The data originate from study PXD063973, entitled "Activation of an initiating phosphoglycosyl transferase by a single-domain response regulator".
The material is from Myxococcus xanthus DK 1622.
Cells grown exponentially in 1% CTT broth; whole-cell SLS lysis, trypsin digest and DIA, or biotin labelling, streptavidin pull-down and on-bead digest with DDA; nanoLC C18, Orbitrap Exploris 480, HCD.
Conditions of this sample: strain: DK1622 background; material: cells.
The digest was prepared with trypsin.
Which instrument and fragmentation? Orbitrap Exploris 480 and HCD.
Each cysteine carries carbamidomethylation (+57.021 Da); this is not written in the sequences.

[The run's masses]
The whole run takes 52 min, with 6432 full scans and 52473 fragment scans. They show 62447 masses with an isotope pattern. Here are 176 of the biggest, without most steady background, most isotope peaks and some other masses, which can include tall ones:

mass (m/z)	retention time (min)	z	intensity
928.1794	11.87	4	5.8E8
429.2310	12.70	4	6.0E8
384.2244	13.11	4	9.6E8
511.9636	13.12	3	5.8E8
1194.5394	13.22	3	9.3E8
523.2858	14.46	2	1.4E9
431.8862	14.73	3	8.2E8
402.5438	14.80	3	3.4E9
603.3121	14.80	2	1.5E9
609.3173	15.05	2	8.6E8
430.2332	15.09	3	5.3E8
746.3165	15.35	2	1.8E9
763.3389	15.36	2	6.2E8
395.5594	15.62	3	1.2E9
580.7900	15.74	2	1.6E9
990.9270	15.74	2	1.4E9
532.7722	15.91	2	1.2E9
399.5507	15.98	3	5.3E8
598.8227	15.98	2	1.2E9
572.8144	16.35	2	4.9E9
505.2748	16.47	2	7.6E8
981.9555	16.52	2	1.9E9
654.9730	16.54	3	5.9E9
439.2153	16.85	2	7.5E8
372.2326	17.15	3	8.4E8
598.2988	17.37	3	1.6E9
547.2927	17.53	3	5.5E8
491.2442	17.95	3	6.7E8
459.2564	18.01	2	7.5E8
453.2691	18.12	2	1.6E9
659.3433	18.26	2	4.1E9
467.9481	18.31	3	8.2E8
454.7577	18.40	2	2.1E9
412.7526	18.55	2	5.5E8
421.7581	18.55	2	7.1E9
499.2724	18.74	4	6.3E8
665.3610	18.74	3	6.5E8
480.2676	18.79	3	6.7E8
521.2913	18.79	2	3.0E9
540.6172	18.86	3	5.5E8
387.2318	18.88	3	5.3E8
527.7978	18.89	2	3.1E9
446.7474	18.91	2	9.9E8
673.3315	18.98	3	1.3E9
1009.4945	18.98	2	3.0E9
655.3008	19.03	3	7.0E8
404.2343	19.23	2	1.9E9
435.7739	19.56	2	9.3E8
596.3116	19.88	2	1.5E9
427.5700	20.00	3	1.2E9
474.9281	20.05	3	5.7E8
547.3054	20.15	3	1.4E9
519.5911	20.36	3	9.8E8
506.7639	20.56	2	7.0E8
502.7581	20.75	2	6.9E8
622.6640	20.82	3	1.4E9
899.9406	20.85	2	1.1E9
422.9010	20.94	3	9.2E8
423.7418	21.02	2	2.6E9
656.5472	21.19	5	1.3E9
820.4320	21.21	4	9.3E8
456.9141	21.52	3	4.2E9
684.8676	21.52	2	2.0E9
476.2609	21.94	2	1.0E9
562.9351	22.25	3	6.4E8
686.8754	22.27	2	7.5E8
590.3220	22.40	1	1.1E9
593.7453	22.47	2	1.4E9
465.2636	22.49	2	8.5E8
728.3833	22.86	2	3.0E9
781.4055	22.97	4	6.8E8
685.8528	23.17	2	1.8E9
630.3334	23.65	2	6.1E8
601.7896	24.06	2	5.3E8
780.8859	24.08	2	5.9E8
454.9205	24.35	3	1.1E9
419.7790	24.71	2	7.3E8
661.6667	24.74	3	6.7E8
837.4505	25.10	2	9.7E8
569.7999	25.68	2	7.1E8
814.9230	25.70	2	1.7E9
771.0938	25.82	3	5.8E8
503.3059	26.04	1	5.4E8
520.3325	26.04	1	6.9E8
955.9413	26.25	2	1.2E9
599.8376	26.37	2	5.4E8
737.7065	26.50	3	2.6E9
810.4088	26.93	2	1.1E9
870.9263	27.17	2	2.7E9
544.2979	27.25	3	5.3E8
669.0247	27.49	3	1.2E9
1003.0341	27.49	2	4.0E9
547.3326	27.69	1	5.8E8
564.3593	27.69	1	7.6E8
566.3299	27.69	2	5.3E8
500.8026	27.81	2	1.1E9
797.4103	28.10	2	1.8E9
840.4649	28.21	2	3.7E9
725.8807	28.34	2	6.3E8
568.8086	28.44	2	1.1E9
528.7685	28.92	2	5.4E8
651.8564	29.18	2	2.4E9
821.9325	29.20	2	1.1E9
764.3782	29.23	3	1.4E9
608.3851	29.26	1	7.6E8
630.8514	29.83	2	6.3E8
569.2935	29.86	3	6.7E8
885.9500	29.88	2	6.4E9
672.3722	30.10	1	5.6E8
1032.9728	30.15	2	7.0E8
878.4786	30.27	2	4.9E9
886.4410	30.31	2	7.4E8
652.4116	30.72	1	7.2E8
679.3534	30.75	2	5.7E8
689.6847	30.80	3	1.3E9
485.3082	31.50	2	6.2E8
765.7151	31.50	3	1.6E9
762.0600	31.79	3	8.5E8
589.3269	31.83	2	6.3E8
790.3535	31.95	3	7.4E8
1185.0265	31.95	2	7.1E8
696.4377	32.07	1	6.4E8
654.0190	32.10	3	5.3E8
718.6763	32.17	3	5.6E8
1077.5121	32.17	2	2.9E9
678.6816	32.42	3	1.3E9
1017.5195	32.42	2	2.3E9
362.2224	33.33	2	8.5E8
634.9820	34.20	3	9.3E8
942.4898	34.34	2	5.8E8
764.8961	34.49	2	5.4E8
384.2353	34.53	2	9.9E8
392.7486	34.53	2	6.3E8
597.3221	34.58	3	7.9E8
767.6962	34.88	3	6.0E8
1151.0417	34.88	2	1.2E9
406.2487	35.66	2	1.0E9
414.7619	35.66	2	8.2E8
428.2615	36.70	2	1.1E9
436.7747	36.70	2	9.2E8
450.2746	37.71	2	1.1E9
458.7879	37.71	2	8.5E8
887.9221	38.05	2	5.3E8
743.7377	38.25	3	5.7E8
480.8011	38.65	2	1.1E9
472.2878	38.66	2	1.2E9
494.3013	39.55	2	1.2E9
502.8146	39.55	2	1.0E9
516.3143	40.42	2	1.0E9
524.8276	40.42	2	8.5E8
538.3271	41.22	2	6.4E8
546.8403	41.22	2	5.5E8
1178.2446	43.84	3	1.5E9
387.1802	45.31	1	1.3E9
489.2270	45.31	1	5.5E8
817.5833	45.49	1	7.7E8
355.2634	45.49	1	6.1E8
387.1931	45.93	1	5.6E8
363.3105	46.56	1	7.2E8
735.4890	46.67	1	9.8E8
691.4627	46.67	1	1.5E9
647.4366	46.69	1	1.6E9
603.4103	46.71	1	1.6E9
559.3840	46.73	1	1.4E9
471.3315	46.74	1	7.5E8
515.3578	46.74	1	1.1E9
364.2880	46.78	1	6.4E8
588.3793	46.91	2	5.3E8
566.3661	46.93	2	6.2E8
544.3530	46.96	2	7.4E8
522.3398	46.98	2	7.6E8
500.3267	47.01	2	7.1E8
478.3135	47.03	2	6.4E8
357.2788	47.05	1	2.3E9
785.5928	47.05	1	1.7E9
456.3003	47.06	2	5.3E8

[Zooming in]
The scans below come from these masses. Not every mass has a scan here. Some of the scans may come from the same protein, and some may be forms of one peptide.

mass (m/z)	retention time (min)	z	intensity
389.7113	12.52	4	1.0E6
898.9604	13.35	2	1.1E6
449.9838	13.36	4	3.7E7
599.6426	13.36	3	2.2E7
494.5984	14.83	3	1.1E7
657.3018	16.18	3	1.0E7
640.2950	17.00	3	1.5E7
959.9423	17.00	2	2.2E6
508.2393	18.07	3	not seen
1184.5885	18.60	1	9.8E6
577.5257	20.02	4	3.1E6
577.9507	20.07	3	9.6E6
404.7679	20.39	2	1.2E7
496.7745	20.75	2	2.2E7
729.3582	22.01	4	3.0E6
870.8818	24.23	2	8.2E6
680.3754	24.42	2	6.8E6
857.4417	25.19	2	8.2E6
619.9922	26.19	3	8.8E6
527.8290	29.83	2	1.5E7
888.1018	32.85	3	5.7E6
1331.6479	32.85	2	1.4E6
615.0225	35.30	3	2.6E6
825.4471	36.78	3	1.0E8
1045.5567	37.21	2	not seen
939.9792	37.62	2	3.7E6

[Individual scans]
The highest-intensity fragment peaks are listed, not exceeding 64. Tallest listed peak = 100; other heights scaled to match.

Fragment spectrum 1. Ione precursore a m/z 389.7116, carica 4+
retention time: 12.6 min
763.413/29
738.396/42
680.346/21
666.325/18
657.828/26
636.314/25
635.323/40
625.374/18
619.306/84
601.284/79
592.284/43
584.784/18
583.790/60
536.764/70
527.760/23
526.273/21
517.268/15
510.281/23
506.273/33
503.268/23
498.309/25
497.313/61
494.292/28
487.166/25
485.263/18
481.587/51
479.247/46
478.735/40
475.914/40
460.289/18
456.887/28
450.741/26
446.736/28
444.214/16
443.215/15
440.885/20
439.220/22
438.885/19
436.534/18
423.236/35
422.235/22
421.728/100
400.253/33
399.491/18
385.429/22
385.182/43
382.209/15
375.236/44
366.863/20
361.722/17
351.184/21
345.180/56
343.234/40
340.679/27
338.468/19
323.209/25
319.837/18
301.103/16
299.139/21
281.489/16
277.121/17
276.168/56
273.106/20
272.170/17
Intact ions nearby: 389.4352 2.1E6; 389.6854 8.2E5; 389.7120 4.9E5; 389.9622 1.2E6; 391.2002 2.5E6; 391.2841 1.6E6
Best hit: LKLEN[Deamidated]GHKEMVTR [98%]
Ions assigned: y2 = 276.17; y3 = 375.24; y4 = 506.27; y5 = 635.32; y6 = 763.41; y6^2 = 382.21; y7^2 = 450.74; y8^2 = 479.25; y8^3 = 319.84; y9^2 = 536.76; y10^2 = 601.28; y11^2 = 657.83; y11^3 = 438.89; y12^3 = 481.59; y9-18^2 = 527.76; y10-18^2 = 592.28; b9-17^2 = 517.27; y11^3 iso1 = 439.22

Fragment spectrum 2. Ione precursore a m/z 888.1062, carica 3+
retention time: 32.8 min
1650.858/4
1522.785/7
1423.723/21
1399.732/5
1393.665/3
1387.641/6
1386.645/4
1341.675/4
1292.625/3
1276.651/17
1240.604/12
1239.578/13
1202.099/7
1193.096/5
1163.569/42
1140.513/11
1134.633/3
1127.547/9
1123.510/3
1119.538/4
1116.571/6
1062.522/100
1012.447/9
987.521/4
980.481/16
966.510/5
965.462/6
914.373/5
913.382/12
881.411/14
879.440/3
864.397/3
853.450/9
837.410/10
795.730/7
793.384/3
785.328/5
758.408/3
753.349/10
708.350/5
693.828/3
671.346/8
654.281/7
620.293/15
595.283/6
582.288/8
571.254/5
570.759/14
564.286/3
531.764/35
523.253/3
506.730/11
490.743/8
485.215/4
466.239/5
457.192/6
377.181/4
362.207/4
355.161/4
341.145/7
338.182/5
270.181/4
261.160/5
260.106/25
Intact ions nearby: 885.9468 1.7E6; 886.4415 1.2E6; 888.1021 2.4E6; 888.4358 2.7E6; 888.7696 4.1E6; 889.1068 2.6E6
Best hit: MQPGADGQQVQVFLTPQELEQYR [99%]
Ions assigned: y2 = 338.18; y3 = 466.24; y4 = 595.28; y6 = 837.41; y7 = 965.46; y8 = 1062.52; y8^2 = 531.76; y9 = 1163.57; y9^2 = 582.29; y10 = 1276.65; y11 = 1423.72; y12 = 1522.79; y13 = 1650.86; y21^2 = 1202.10; b2 = 260.11; b5 = 485.22; b8 = 785.33; b9 = 913.38; b10 = 1012.45; b11 = 1140.51; b12 = 1239.58; b13 = 1386.65; y8-17^2 = 523.25; y21-18^2 = 1193.10; int FL = 261.16; int PGAD = 341.15; int PQE = 355.16; int FLT = 362.21; b13 iso1 = 1387.64

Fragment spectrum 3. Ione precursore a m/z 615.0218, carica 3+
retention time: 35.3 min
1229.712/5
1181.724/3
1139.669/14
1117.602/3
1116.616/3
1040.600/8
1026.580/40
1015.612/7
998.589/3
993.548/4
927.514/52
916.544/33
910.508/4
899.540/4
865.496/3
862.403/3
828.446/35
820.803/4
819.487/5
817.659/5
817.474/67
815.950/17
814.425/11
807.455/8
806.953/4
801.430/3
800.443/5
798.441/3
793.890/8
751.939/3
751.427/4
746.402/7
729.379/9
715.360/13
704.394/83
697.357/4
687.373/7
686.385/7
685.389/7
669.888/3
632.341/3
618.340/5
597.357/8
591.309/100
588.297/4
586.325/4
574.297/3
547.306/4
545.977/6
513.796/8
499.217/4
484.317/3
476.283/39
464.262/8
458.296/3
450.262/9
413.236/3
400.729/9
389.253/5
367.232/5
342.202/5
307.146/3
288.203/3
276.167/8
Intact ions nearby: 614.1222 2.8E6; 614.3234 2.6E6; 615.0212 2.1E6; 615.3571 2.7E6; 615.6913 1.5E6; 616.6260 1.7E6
Best hit: LVESGKDVVVLLDSITR [99%]
Ions assigned: y2 = 276.17; y3 = 389.25; y4 = 476.28; y5 = 591.31; y6 = 704.39; y7 = 817.47; y8 = 916.54; y9 = 1015.61; y11 = 1229.71; y14^2 = 751.43; y15^2 = 815.95; y16^2 = 865.50; b3 = 342.20; b7 = 729.38; b8 = 828.45; b9 = 927.51; b9^2 = 464.26; b10 = 1026.58; b10^2 = 513.80; b11 = 1139.67; y6-18 = 686.39; y6-17 = 687.37; y7-17 = 800.44; y7-17^2 = 400.73; y8-17^2 = 450.26; y9-17 = 998.59; y15-18^2 = 806.95; int DVVV = 413.24

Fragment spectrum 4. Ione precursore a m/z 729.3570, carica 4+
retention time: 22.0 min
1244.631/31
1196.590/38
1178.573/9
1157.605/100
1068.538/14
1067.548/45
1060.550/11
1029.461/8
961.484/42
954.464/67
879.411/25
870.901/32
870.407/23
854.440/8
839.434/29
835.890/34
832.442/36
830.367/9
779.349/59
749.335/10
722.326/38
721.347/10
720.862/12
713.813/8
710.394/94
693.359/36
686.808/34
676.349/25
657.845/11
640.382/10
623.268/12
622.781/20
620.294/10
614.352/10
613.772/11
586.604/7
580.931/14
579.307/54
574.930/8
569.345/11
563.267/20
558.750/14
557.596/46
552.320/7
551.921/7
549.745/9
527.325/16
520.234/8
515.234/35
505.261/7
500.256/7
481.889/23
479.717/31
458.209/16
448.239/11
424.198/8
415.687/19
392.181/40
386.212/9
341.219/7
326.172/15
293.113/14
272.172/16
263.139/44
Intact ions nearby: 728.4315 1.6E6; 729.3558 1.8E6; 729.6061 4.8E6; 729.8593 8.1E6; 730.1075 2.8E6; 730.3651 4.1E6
Best hit: HAQHGGGGQQASQQANLSPVEGVLDTEAK [99%]
Ions assigned: y4 = 448.24; y5 = 563.27; y6 = 676.35; y8 = 832.44; y9 = 961.48; y10 = 1060.55; y11 = 1157.61; y11^2 = 579.31; y12 = 1244.63; b9 = 830.37; b9^2 = 415.69; b10^2 = 479.72; b11 = 1029.46; b11^2 = 515.23; b12^2 = 558.75; b13^2 = 622.78; b14^2 = 686.81; b14^3 = 458.21; b15^2 = 722.33; b15^3 = 481.89; b16^2 = 779.35; b17^2 = 835.89; b17^3 = 557.60; b18^2 = 879.41; b18^3 = 586.60; b12-18^2 = 549.75; b13-18^2 = 613.77; b15-17^2 = 713.81; b18-18^2 = 870.41; b18-17^2 = 870.90; int PVE = 326.17

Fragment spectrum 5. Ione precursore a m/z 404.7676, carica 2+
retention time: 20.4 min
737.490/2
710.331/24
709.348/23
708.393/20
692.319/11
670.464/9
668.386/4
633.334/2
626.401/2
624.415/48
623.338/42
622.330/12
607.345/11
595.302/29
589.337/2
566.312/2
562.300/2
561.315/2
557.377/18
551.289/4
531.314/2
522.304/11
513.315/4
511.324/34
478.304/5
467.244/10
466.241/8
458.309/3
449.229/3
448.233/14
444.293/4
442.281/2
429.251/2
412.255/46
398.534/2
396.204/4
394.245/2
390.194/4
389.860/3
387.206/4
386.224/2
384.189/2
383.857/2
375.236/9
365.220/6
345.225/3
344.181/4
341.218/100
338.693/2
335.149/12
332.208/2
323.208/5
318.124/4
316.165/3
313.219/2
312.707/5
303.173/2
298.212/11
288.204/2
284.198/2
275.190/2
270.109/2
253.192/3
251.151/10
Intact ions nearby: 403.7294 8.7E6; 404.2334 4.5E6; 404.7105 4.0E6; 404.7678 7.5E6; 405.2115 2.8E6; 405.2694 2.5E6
Best hit: ALIVAPPK [99%]
Ions assigned: y3 = 341.22; y4 = 412.26; y5 = 511.32; y6^2 = 312.71; y7 = 737.49; b3 = 298.21; y3-18 = 323.21; y4-18 = 394.25; int IVA = 284.20; int VAPP = 365.22

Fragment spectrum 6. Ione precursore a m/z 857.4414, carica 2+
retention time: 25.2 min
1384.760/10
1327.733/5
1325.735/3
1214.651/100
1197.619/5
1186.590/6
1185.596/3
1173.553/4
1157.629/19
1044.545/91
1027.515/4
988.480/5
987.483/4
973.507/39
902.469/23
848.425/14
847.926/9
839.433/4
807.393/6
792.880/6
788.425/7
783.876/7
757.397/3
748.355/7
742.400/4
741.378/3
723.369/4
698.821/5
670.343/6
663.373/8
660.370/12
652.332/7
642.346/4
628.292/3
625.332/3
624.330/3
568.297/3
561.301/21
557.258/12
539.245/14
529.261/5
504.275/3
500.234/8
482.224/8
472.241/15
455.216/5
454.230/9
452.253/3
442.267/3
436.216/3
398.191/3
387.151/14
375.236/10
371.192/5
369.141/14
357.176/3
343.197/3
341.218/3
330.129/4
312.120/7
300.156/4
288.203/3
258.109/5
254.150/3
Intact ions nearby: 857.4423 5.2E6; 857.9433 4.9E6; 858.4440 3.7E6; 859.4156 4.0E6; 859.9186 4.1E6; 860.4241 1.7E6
Best hit: EAEGIGIAANQVGESLR [99%]
Ions assigned: y2 = 288.20; y3 = 375.24; y4 = 504.28; y5 = 561.30; y6 = 660.37; y7 = 788.43; y8 = 902.47; y9 = 973.51; y10 = 1044.55; y11 = 1157.63; y12 = 1214.65; y13 = 1327.73; y14 = 1384.76; y15^2 = 757.40; b3 = 330.13; b4 = 387.15; b5 = 500.23; b6 = 557.26; b7 = 670.34; b8 = 741.38; y10-17 = 1027.52; y12-17 = 1197.62; b3-18 = 312.12; b4-18 = 369.14; b5-18 = 482.22; b6-18 = 539.25; b7-18 = 652.33; b8-18 = 723.37; a5 = 472.24; a6 = 529.26; a7 = 642.35; int AEG = 258.11; int EGI = 300.16; int GIGI = 341.22; int EGIG = 357.18; int AEGI = 371.19

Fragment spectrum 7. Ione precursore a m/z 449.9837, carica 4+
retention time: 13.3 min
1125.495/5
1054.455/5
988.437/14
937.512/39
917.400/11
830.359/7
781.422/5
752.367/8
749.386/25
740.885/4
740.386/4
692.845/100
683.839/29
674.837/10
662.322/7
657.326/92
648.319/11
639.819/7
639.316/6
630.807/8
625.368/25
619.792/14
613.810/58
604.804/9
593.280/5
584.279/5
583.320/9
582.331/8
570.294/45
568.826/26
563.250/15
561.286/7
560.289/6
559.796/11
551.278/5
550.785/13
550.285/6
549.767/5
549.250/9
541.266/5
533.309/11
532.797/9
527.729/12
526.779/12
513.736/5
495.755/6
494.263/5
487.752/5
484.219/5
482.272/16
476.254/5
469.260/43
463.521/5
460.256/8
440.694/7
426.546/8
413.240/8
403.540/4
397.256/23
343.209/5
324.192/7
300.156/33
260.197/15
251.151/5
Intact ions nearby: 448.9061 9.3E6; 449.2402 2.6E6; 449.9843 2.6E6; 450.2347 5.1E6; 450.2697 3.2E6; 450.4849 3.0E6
Best hit: AEVLASSSDRPTADHLK [99%]
Ions assigned: y2 = 260.20; y3 = 397.26; y5 = 583.32; y7 = 781.42; y8^2 = 469.26; y9^2 = 526.78; y10^2 = 570.29; y11^2 = 613.81; y12^2 = 657.33; y13^2 = 692.85; y14^2 = 749.39; b3 = 300.16; b4 = 413.24; y8-18^2 = 460.26; y10-18^2 = 561.29; y11-18^2 = 604.80; y12-18^2 = 648.32; y13-18^2 = 683.84; y14-18^2 = 740.39; int HL = 251.15; y14-18^2 iso1 = 740.89

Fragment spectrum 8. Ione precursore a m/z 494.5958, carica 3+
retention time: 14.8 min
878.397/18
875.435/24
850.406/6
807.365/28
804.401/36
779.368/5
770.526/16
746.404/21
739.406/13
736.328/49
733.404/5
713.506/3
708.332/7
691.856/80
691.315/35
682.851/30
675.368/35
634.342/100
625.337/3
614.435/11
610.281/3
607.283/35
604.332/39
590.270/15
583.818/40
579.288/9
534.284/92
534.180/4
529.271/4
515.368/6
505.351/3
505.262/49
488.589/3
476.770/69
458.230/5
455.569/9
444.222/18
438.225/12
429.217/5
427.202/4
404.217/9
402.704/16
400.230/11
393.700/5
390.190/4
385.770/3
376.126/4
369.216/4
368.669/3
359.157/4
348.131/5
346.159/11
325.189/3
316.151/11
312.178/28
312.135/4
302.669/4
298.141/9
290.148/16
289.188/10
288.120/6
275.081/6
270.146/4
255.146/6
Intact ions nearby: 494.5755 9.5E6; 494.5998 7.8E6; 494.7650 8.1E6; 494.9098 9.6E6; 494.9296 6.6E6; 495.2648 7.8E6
Best hit: VDTVDGRPLEGAPR [99%]
Ions assigned: y4 = 400.23; y5 = 529.27; y7 = 739.41; y9^2 = 476.77; y10^2 = 534.28; y11^2 = 583.82; y12^2 = 634.34; y13^2 = 691.86; b3 = 316.15; y2-17 = 255.15; y6-17 = 625.34; y13-18^2 = 682.85; b3-18 = 298.14; prec-18^3 = 488.59
Likely interfering peptide: TRDAYEAAVTDAAK (3+, m/z 494.58): y3 = 289.19; y4 = 404.22; b4 = 444.22; y5 = 505.26; y6 = 604.33; b5 = 607.28; y7 = 675.37; b6 = 736.33; y8 = 746.40; b7 = 807.37; b8 = 878.40

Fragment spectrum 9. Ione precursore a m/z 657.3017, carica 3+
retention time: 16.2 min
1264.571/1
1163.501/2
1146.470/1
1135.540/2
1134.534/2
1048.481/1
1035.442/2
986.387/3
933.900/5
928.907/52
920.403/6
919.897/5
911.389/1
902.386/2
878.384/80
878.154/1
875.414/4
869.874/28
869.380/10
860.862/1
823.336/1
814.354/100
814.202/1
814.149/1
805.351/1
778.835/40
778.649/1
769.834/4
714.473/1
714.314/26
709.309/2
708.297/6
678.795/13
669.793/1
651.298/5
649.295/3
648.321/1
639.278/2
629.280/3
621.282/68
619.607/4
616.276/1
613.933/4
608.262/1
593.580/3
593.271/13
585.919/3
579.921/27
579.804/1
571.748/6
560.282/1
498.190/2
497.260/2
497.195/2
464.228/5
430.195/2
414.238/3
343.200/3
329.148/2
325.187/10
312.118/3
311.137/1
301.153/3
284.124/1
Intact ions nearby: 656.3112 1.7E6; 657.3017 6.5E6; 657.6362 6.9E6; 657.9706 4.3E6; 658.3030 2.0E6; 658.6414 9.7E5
Best hit: ITQAEADVRYDDESMAR [99%]
Ions assigned: y4 = 464.23; y5 = 593.27; y6 = 708.30; y8 = 986.39; y9^2 = 571.75; y10^2 = 621.28; y11^2 = 678.80; y12^2 = 714.31; y13^2 = 778.84; y14^2 = 814.35; y15^2 = 878.38; y16^2 = 928.91; y16^3 = 619.61; b3 = 343.20; b4 = 414.24; y11-18^2 = 669.79; y13-18^2 = 769.83; y14-18^2 = 805.35; y15-18^2 = 869.38; y15-17^2 = 869.87; y16-18^2 = 919.90; b3-18 = 325.19; prec-18^3 = 651.30; int TQA = 301.15; int QAE-18 = 311.14; int QAE = 329.15; int TQAE = 430.20; y16-18^2 iso1 = 920.40

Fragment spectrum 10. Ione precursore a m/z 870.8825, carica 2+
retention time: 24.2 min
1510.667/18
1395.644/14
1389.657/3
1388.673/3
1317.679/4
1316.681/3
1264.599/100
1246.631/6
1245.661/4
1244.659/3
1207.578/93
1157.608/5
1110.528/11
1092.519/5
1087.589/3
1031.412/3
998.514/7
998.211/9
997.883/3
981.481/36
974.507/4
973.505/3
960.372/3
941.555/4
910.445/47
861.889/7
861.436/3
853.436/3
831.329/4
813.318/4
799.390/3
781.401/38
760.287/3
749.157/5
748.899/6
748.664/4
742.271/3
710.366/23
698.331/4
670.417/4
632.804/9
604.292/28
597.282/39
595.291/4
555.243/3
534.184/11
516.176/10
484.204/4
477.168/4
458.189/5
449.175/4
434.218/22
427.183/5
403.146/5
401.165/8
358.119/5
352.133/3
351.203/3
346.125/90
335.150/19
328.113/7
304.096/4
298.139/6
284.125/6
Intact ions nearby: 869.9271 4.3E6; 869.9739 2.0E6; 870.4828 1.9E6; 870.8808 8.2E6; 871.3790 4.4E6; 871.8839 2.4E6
Best hit: TEDMGPEAEALYVCR [99%]
Ions assigned: y2 = 335.15; y3 = 434.22; y4 = 597.28; y5 = 710.37; y6 = 781.40; y7 = 910.45; y8 = 981.48; y9 = 1110.53; y10 = 1207.58; y10^2 = 604.29; y11 = 1264.60; y11^2 = 632.80; y12 = 1395.64; y12^2 = 698.33; y13 = 1510.67; b3 = 346.13; b4 = 477.17; b5 = 534.18; b7 = 760.29; b8 = 831.33; b9 = 960.37; y9-18 = 1092.52; y10-18^2 = 595.29; b3-18 = 328.11; b5-18 = 516.18; b7-18 = 742.27; int GPE = 284.13; int PEA = 298.14; int DMG = 304.10; int EAEA = 401.17; int PEAE = 427.18

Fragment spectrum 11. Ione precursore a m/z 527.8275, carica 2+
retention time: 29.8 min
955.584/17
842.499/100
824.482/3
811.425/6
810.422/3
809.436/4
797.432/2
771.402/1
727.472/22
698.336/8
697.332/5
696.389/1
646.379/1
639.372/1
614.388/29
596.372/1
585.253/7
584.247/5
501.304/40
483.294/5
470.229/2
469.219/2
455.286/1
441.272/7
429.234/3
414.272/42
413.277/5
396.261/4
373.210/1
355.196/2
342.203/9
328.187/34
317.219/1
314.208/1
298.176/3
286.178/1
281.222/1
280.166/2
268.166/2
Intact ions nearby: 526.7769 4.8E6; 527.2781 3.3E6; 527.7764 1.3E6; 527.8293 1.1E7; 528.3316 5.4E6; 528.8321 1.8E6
Best hit: VLDLISPIGK [99%]
Ions assigned: y3 = 317.22; y4 = 414.27; y5 = 501.30; y6 = 614.39; y7 = 727.47; y8 = 842.50; y9 = 955.58; b3 = 328.19; b4 = 441.27; y4-18 = 396.26; y5-18 = 483.29; y6-18 = 596.37; y8-18 = 824.48; a4 = 413.28; int PIG = 268.17; int ISP-18 = 280.17; int ISP = 298.18; int LIS = 314.21; int LDL = 342.20; int SPIG = 355.20; int DLIS = 429.23; int LDLI = 455.29

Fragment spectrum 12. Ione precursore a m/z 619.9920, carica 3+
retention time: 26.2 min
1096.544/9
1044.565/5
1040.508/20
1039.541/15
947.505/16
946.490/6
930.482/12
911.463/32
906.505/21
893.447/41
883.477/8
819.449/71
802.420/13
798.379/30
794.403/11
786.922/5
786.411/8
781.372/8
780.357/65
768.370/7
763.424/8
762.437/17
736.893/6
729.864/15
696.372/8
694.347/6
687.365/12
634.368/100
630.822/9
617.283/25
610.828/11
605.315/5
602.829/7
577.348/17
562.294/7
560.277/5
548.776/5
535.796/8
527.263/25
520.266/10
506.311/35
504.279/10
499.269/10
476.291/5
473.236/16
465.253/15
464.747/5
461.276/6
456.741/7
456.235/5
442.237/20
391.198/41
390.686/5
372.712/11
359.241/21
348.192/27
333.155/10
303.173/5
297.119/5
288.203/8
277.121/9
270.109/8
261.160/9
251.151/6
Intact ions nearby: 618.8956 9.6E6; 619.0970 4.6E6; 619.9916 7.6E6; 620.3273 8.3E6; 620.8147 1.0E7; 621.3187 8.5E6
Best hit: FELHPSSIQGQGAFAIR [99%]
Ions assigned: y2 = 288.20; y3 = 359.24; y4 = 506.31; y5 = 577.35; y6 = 634.37; y8 = 819.45; y9 = 947.51; b2 = 277.12; b4 = 527.26; b7 = 798.38; b8 = 911.46; b8^2 = 456.24; b9^2 = 520.27; b10 = 1096.54; b10^2 = 548.78; y8-17 = 802.42; y9-17 = 930.48; b7-18^2 = 390.69; b8-18 = 893.45; a4 = 499.27; int LH = 251.15

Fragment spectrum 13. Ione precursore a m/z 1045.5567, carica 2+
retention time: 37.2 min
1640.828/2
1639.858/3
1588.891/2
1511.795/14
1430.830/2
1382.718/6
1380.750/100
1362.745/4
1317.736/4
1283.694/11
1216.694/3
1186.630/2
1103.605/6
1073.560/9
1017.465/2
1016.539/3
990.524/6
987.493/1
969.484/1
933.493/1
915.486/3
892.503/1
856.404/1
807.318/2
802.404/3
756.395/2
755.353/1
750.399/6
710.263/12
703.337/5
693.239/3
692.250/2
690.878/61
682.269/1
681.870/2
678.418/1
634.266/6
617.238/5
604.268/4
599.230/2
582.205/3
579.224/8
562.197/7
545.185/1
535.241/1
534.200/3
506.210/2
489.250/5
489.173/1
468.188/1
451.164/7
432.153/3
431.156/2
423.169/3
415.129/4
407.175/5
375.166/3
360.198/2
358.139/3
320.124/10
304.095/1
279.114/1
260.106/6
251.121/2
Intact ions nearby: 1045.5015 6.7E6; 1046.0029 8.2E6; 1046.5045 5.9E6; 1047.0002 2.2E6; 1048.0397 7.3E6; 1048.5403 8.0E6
Best hit: ATEEAGTLTIIGTALIDTGSR [90%]
Ions assigned: y5 = 535.24; y9 = 933.49; y10 = 990.52; y11 = 1103.61; y12 = 1216.69; y13 = 1317.74; y14 = 1430.83; y16 = 1588.89; b10 = 987.49; y9-18 = 915.49; b8-18 = 755.35; b9-18 = 856.40; b10-18 = 969.48
Likely interfering peptide: GDFMQMPPLGTLVVDEQGR (2+, m/z 1045.50): b3 = 320.12; y3 = 360.20; b4 = 451.16; b5 = 579.22; y5 = 604.27; y6 = 703.34; b6 = 710.26; y7 = 802.40; b7 = 807.32; y9 = 1016.54; y10 = 1073.56; y12 = 1283.69; y13 = 1380.75; y14 = 1511.80

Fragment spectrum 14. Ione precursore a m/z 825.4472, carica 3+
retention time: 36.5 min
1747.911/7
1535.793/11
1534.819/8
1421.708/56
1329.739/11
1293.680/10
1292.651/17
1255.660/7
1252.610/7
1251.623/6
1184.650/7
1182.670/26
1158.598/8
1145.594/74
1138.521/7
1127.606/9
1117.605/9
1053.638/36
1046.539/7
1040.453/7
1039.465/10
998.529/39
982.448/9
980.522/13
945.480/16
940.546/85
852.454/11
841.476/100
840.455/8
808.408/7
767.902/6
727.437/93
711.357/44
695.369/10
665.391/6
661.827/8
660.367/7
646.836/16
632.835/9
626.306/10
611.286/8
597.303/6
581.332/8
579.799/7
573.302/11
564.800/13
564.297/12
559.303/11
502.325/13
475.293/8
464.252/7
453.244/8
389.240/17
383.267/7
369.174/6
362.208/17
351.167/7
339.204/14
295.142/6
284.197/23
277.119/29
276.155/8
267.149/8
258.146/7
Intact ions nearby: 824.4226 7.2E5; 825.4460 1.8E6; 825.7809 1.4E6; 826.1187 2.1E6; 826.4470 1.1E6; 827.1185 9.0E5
Best hit: VALVGREDGTFFEIVNPQILEK [99%]
Ions assigned: y2 = 276.16; y3 = 389.24; y4 = 502.33; y6 = 727.44; y7 = 841.48; y8 = 940.55; y9 = 1053.64; y10 = 1182.67; y11 = 1329.74; y18^2 = 1046.54; b3 = 284.20; b4 = 383.27; b8 = 840.46; b10 = 998.53; b11 = 1145.59; b11^2 = 573.30; b12 = 1292.65; b12^2 = 646.84; b13 = 1421.71; b13^2 = 711.36; b14^2 = 767.90; b16 = 1747.91; y2-18 = 258.15; b10-18 = 980.52; b11-18^2 = 564.30; a11 = 1117.61; int FF-28 = 267.15; int FE = 277.12; int FF = 295.14; int PQI = 339.20; int NPQI = 453.24; int PQILE = 581.33; b11-18^2 iso1 = 564.80

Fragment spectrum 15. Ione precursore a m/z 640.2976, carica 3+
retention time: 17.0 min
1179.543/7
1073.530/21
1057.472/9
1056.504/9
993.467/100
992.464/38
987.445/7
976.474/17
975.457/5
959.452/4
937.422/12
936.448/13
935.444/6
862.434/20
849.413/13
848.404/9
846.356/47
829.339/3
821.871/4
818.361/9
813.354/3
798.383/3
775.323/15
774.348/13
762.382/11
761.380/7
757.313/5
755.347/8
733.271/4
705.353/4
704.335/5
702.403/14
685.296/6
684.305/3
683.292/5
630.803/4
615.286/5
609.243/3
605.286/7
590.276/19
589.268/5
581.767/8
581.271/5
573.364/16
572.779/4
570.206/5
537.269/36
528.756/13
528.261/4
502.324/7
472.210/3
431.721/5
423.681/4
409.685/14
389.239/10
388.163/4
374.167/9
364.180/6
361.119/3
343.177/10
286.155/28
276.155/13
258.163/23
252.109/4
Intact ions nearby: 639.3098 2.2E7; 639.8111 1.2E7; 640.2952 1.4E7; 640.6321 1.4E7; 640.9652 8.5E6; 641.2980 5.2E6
Best hit: YINHSCAPNCEALIEK [99%]
Ions assigned: y2 = 276.16; y3 = 389.24; y4 = 502.32; y5 = 573.36; y6 = 702.40; y7 = 862.43; y7^2 = 431.72; y8 = 976.47; y9 = 1073.53; y9^2 = 537.27; y14^2 = 821.87; b4 = 528.26; b5 = 615.29; b6 = 775.32; b6^2 = 388.16; b7 = 846.36; b7^2 = 423.68; b8^2 = 472.21; b10^2 = 609.24; y8-17 = 959.45; y9-17 = 1056.50; y9-17^2 = 528.76; b3-17 = 374.17; b6-18 = 757.31; b7-17 = 829.34; b14-18^2 = 813.35; a7 = 818.36; int NH = 252.11; int CEA = 361.12; int PNCEAL = 685.30
Likely interfering peptide: VWGSSGVEEATR (2+, m/z 639.31): b2 = 286.16; b3 = 343.18; y5 = 605.29; y7 = 761.38; y9 = 935.44; y10 = 992.46

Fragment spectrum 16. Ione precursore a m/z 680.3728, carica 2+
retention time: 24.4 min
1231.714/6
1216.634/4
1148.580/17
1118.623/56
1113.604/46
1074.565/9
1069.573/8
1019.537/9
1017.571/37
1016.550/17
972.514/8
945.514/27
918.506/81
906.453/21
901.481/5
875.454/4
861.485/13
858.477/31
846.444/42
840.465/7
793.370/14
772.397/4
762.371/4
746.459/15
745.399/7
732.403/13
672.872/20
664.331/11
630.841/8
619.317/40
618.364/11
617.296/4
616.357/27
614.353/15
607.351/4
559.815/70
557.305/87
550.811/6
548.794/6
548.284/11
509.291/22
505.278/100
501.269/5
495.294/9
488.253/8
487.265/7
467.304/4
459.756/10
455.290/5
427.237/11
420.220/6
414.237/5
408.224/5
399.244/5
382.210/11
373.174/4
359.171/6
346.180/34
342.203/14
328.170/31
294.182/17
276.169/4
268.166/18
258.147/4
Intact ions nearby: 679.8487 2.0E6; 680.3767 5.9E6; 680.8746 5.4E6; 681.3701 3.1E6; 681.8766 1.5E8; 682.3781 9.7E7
Best hit: VFPAVNIAQSGTR [99%]
Ions assigned: y2 = 276.17; y4 = 420.22; y5 = 548.28; y6 = 619.32; y7 = 732.40; y8 = 846.44; y9 = 945.51; y10 = 1016.55; y11 = 1113.60; y11^2 = 557.31; y12^2 = 630.84; y11-17^2 = 548.79; int PAV = 268.17; int PAVN = 382.21; int PAVNI = 495.29

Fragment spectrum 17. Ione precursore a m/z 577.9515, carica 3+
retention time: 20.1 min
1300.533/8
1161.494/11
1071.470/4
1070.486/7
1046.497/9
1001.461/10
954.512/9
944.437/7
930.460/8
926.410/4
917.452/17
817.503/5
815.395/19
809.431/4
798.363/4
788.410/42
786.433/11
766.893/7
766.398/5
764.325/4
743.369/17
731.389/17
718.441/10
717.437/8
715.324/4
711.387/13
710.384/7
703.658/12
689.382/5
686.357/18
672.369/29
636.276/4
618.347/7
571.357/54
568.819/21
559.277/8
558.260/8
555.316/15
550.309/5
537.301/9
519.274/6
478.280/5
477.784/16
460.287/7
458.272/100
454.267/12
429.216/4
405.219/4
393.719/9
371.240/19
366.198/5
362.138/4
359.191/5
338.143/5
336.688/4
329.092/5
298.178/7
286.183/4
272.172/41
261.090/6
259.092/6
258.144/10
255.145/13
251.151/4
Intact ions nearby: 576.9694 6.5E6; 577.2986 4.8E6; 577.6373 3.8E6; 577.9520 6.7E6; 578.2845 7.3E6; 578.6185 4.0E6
Best hit: KEPVTMEEGCLSVPR [99%]
Ions assigned: y2 = 272.17; y3 = 371.24; y4 = 458.27; y5 = 571.36; y5^2 = 286.18; y6 = 731.39; y6^2 = 366.20; y7 = 788.41; y8 = 917.45; y9 = 1046.50; b2 = 258.14; b4 = 454.27; b5 = 555.32; b6 = 686.36; b7 = 815.40; b8 = 944.44; b9 = 1001.46; b10 = 1161.49; y2-17 = 255.15; b5-18 = 537.30; b7-17 = 798.36; int EE = 259.09; int ME = 261.09; int PVT = 298.18; int TME = 362.14; int PVTM = 429.22; int PVTME = 558.26

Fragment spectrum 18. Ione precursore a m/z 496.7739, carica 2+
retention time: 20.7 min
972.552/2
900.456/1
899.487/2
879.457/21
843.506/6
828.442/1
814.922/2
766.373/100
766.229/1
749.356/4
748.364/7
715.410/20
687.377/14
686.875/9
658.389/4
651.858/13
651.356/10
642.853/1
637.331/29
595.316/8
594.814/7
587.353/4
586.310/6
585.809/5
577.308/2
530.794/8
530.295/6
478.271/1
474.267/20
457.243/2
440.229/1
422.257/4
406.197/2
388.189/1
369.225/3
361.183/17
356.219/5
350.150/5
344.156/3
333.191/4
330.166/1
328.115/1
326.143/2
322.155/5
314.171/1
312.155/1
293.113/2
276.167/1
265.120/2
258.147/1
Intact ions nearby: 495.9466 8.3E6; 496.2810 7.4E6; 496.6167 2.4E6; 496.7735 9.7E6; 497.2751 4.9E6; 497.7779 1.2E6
Best hit: IIEYLGER [99%]
Ions assigned: y3 = 361.18; y4 = 474.27; y5 = 637.33; y6 = 766.37; y7 = 879.46; y7^2 = 440.23; b3 = 356.22; y3-17 = 344.16; y4-17 = 457.24; y6-18 = 748.36; int EY-28 = 265.12; int EY = 293.11; int IEY-18 = 388.19; int IEY = 406.20
Likely interfering peptide: LALESEKGAILEGR (3+, m/z 495.95): y5 = 587.35; y6 = 658.39; y7 = 715.41; b8 = 828.44; y8 = 843.51; b9 = 899.49; y9 = 972.55

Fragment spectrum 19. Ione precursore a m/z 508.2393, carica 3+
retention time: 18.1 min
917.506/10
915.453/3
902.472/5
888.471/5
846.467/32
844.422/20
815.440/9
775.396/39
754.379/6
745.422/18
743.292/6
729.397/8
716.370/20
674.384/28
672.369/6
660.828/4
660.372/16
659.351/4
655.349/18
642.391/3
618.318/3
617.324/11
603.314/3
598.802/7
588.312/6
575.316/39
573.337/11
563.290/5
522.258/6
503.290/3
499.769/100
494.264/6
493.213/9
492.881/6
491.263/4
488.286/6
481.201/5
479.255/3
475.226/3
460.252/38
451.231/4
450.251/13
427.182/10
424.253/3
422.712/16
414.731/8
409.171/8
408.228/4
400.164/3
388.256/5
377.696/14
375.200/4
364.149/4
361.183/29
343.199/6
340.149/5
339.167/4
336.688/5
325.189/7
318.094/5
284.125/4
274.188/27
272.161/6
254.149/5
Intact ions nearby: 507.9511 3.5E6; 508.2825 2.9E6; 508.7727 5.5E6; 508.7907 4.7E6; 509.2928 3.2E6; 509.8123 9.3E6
Best hit: SDDFTLPEDKAER [90%]
Ions assigned: y3 = 375.20; y5 = 618.32; y7 = 844.42; y7^2 = 422.71; y8^2 = 479.26; y10^2 = 603.31; y11^2 = 660.83; b3 = 318.09
Likely interfering peptide: VATAVSELAR (2+, m/z 508.79): b3 = 272.16; b4 = 343.20; y4 = 488.29; y5 = 575.32; y6 = 674.38; y7 = 745.42; y8 = 846.47; y9 = 917.51

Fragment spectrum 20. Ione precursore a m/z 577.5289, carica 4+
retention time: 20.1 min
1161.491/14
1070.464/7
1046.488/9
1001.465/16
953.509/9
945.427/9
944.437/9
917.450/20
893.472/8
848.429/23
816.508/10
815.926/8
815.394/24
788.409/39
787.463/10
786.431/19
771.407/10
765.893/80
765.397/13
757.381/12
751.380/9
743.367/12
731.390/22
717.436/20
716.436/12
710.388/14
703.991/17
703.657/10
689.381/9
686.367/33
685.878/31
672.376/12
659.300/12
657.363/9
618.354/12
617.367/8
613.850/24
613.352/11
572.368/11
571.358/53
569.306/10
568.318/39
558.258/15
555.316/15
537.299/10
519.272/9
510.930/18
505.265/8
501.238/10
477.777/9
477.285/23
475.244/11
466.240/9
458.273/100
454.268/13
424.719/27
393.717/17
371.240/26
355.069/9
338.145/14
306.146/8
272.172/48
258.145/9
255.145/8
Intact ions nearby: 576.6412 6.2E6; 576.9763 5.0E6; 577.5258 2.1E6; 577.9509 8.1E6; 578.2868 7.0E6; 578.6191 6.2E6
Best hit: KEPVTMEEGCLSVPREWEK as its M+3 isotope [35%]
Ions assigned: b2 = 258.15; b4 = 454.27; b5 = 555.32; b6 = 686.37; b7 = 815.39; b8 = 944.44; b9 = 1001.47; b9^2 = 501.24; b10 = 1161.49; b5-18 = 537.30; b15-18^2 = 848.43

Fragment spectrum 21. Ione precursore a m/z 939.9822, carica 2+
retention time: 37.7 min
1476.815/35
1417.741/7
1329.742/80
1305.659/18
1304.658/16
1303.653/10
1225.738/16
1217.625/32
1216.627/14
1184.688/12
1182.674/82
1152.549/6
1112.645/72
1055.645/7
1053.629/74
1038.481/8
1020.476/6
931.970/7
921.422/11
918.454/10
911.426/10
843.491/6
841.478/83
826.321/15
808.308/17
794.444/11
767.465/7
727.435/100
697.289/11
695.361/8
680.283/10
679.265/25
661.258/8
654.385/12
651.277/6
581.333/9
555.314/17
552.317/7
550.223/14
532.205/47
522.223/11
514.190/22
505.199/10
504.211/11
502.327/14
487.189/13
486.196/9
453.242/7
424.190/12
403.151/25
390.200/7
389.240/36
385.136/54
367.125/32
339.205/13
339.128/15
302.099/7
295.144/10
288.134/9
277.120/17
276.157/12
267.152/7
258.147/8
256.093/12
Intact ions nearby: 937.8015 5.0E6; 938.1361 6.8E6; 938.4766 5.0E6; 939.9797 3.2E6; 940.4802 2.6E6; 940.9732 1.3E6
Against scan 14, this peptide measures about 595.37 Da lighter. Shared peaks include scan 14's y2, y3, y4, y6, y7, y9, y10 and y11. Shifted by that mass: scan 14's b10 to 403.15 (b4 here), b11 to 550.22 (b5 here), b12 to 697.29 (b6 here), b13 to 826.32 (b7 here).
Best hit: EDGTFFEIVNPQILEK [99%]
Ions assigned: y2 = 276.16; y3 = 389.24; y4 = 502.33; y6 = 727.44; y7 = 841.48; y9 = 1053.63; y10 = 1182.67; y11 = 1329.74; y12 = 1476.82; b3 = 302.10; b4 = 403.15; b5 = 550.22; b6 = 697.29; b7 = 826.32; b9 = 1038.48; y2-18 = 258.15; b4-18 = 385.14; b5-18 = 532.21; b6-18 = 679.27; b7-18 = 808.31; b9-18 = 1020.48; a5 = 522.22; int FF-28 = 267.15; int FE = 277.12; int FF = 295.14; int PQI = 339.21; int FEI = 390.20; int FFE = 424.19; int PQILE = 581.33

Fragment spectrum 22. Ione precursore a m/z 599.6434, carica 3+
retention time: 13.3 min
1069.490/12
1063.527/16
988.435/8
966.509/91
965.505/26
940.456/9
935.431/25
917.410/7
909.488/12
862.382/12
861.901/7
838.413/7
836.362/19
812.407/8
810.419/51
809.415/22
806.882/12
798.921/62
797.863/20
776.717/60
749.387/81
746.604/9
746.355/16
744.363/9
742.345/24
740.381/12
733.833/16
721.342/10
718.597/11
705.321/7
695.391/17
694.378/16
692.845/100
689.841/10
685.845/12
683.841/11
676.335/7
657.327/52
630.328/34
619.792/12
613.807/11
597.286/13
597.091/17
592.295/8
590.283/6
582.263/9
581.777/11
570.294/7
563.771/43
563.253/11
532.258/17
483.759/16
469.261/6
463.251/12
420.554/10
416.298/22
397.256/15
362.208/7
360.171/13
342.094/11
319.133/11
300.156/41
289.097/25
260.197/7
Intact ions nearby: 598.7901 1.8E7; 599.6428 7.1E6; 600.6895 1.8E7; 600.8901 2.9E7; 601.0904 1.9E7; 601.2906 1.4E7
Same neutral mass as scan 7, in a different charge state and at about the same time. The peaks in common include scan 7's y2, y3, y8^2, y10^2, y11^2, y12^2, y13^2 and y14^2.
Best hit: AEVLASSSDRPTADHLK [99%]
Ions assigned: y2 = 260.20; y3 = 397.26; y8^2 = 469.26; y10^2 = 570.29; y11^2 = 613.81; y12^2 = 657.33; y13^2 = 692.85; y14^2 = 749.39; y15^2 = 798.92; b3 = 300.16; y13-18^2 = 683.84; y14-18^2 = 740.38

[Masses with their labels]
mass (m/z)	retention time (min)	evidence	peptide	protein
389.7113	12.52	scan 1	LKLEN[Deamidated]GHKEMVTR	rho
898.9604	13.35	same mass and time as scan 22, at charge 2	AEVLASSSDRPTADHLK	rho
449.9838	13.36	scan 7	AEVLASSSDRPTADHLK	rho
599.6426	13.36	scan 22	AEVLASSSDRPTADHLK	rho
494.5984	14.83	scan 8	VDTVDGRPLEGAPR	rho
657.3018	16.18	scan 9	ITQAEADVRYDDESMAR	SET domain protein (Q1D9S5)
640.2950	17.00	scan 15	YINHSCAPNCEALIEK	SET domain protein (Q1D9S5)
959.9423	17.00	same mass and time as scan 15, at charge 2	YINHSCAPNCEALIEK	SET domain protein (Q1D9S5)
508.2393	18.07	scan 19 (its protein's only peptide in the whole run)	SDDFTLPEDKAER	Thioesterase family domain protein (Q1DG67) (rests on one peptide)
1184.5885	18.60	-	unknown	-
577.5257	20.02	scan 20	KEPVTMEEGCLSVPREWEK as its M+3 isotope (only a guess)	def, if the peptide is right
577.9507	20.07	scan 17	KEPVTMEEGCLSVPR	def
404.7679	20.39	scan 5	ALIVAPPK	rho
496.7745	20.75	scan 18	IIEYLGER	SET domain protein (Q1D9S5)
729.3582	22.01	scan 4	HAQHGGGGQQASQQANLSPVEGVLDTEAK	rho
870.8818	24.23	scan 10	TEDMGPEAEALYVCR	SET domain protein (Q1D9S5)
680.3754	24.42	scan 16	VFPAVNIAQSGTR	rho
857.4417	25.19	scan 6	EAEGIGIAANQVGESLR	def
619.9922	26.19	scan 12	FELHPSSIQGQGAFAIR	SET domain protein (Q1D9S5)
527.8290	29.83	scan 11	VLDLISPIGK	rho
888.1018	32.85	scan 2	MQPGADGQQVQVFLTPQELEQYR	rho
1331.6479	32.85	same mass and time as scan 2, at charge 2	MQPGADGQQVQVFLTPQELEQYR	rho
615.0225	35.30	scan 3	LVESGKDVVVLLDSITR	rho
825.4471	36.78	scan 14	VALVGREDGTFFEIVNPQILEK	def
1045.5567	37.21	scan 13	ATEEAGTLTIIGTALIDTGSR	rho
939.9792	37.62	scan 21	EDGTFFEIVNPQILEK	def

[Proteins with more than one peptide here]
- Scans 1, 2, 3, 4, 5, 7, 8, 11, 13, 16 and 22: 10 peptides of Transcription termination factor Rho (rho, Q1D9H4). These scans cover residues 137-159, 187-215, 269-282, 298-320, 324-331, 375-391, 403-419, 456-476 and 504-516 of its 566 residues.
- Scans 6, 14, 17 and 21: 4 peptides of Peptide deformylase (def, Q1CVW8). These scans cover residues 40-93 of its 168 residues. Scan 20 may belong here too.
- Scans 9, 10, 12, 15 and 18: 5 peptides of SET domain protein (MXAN_2378, Q1D9S5). These scans cover residues 15-31, 39-63, 88-103 and 129-143 of its 220 residues.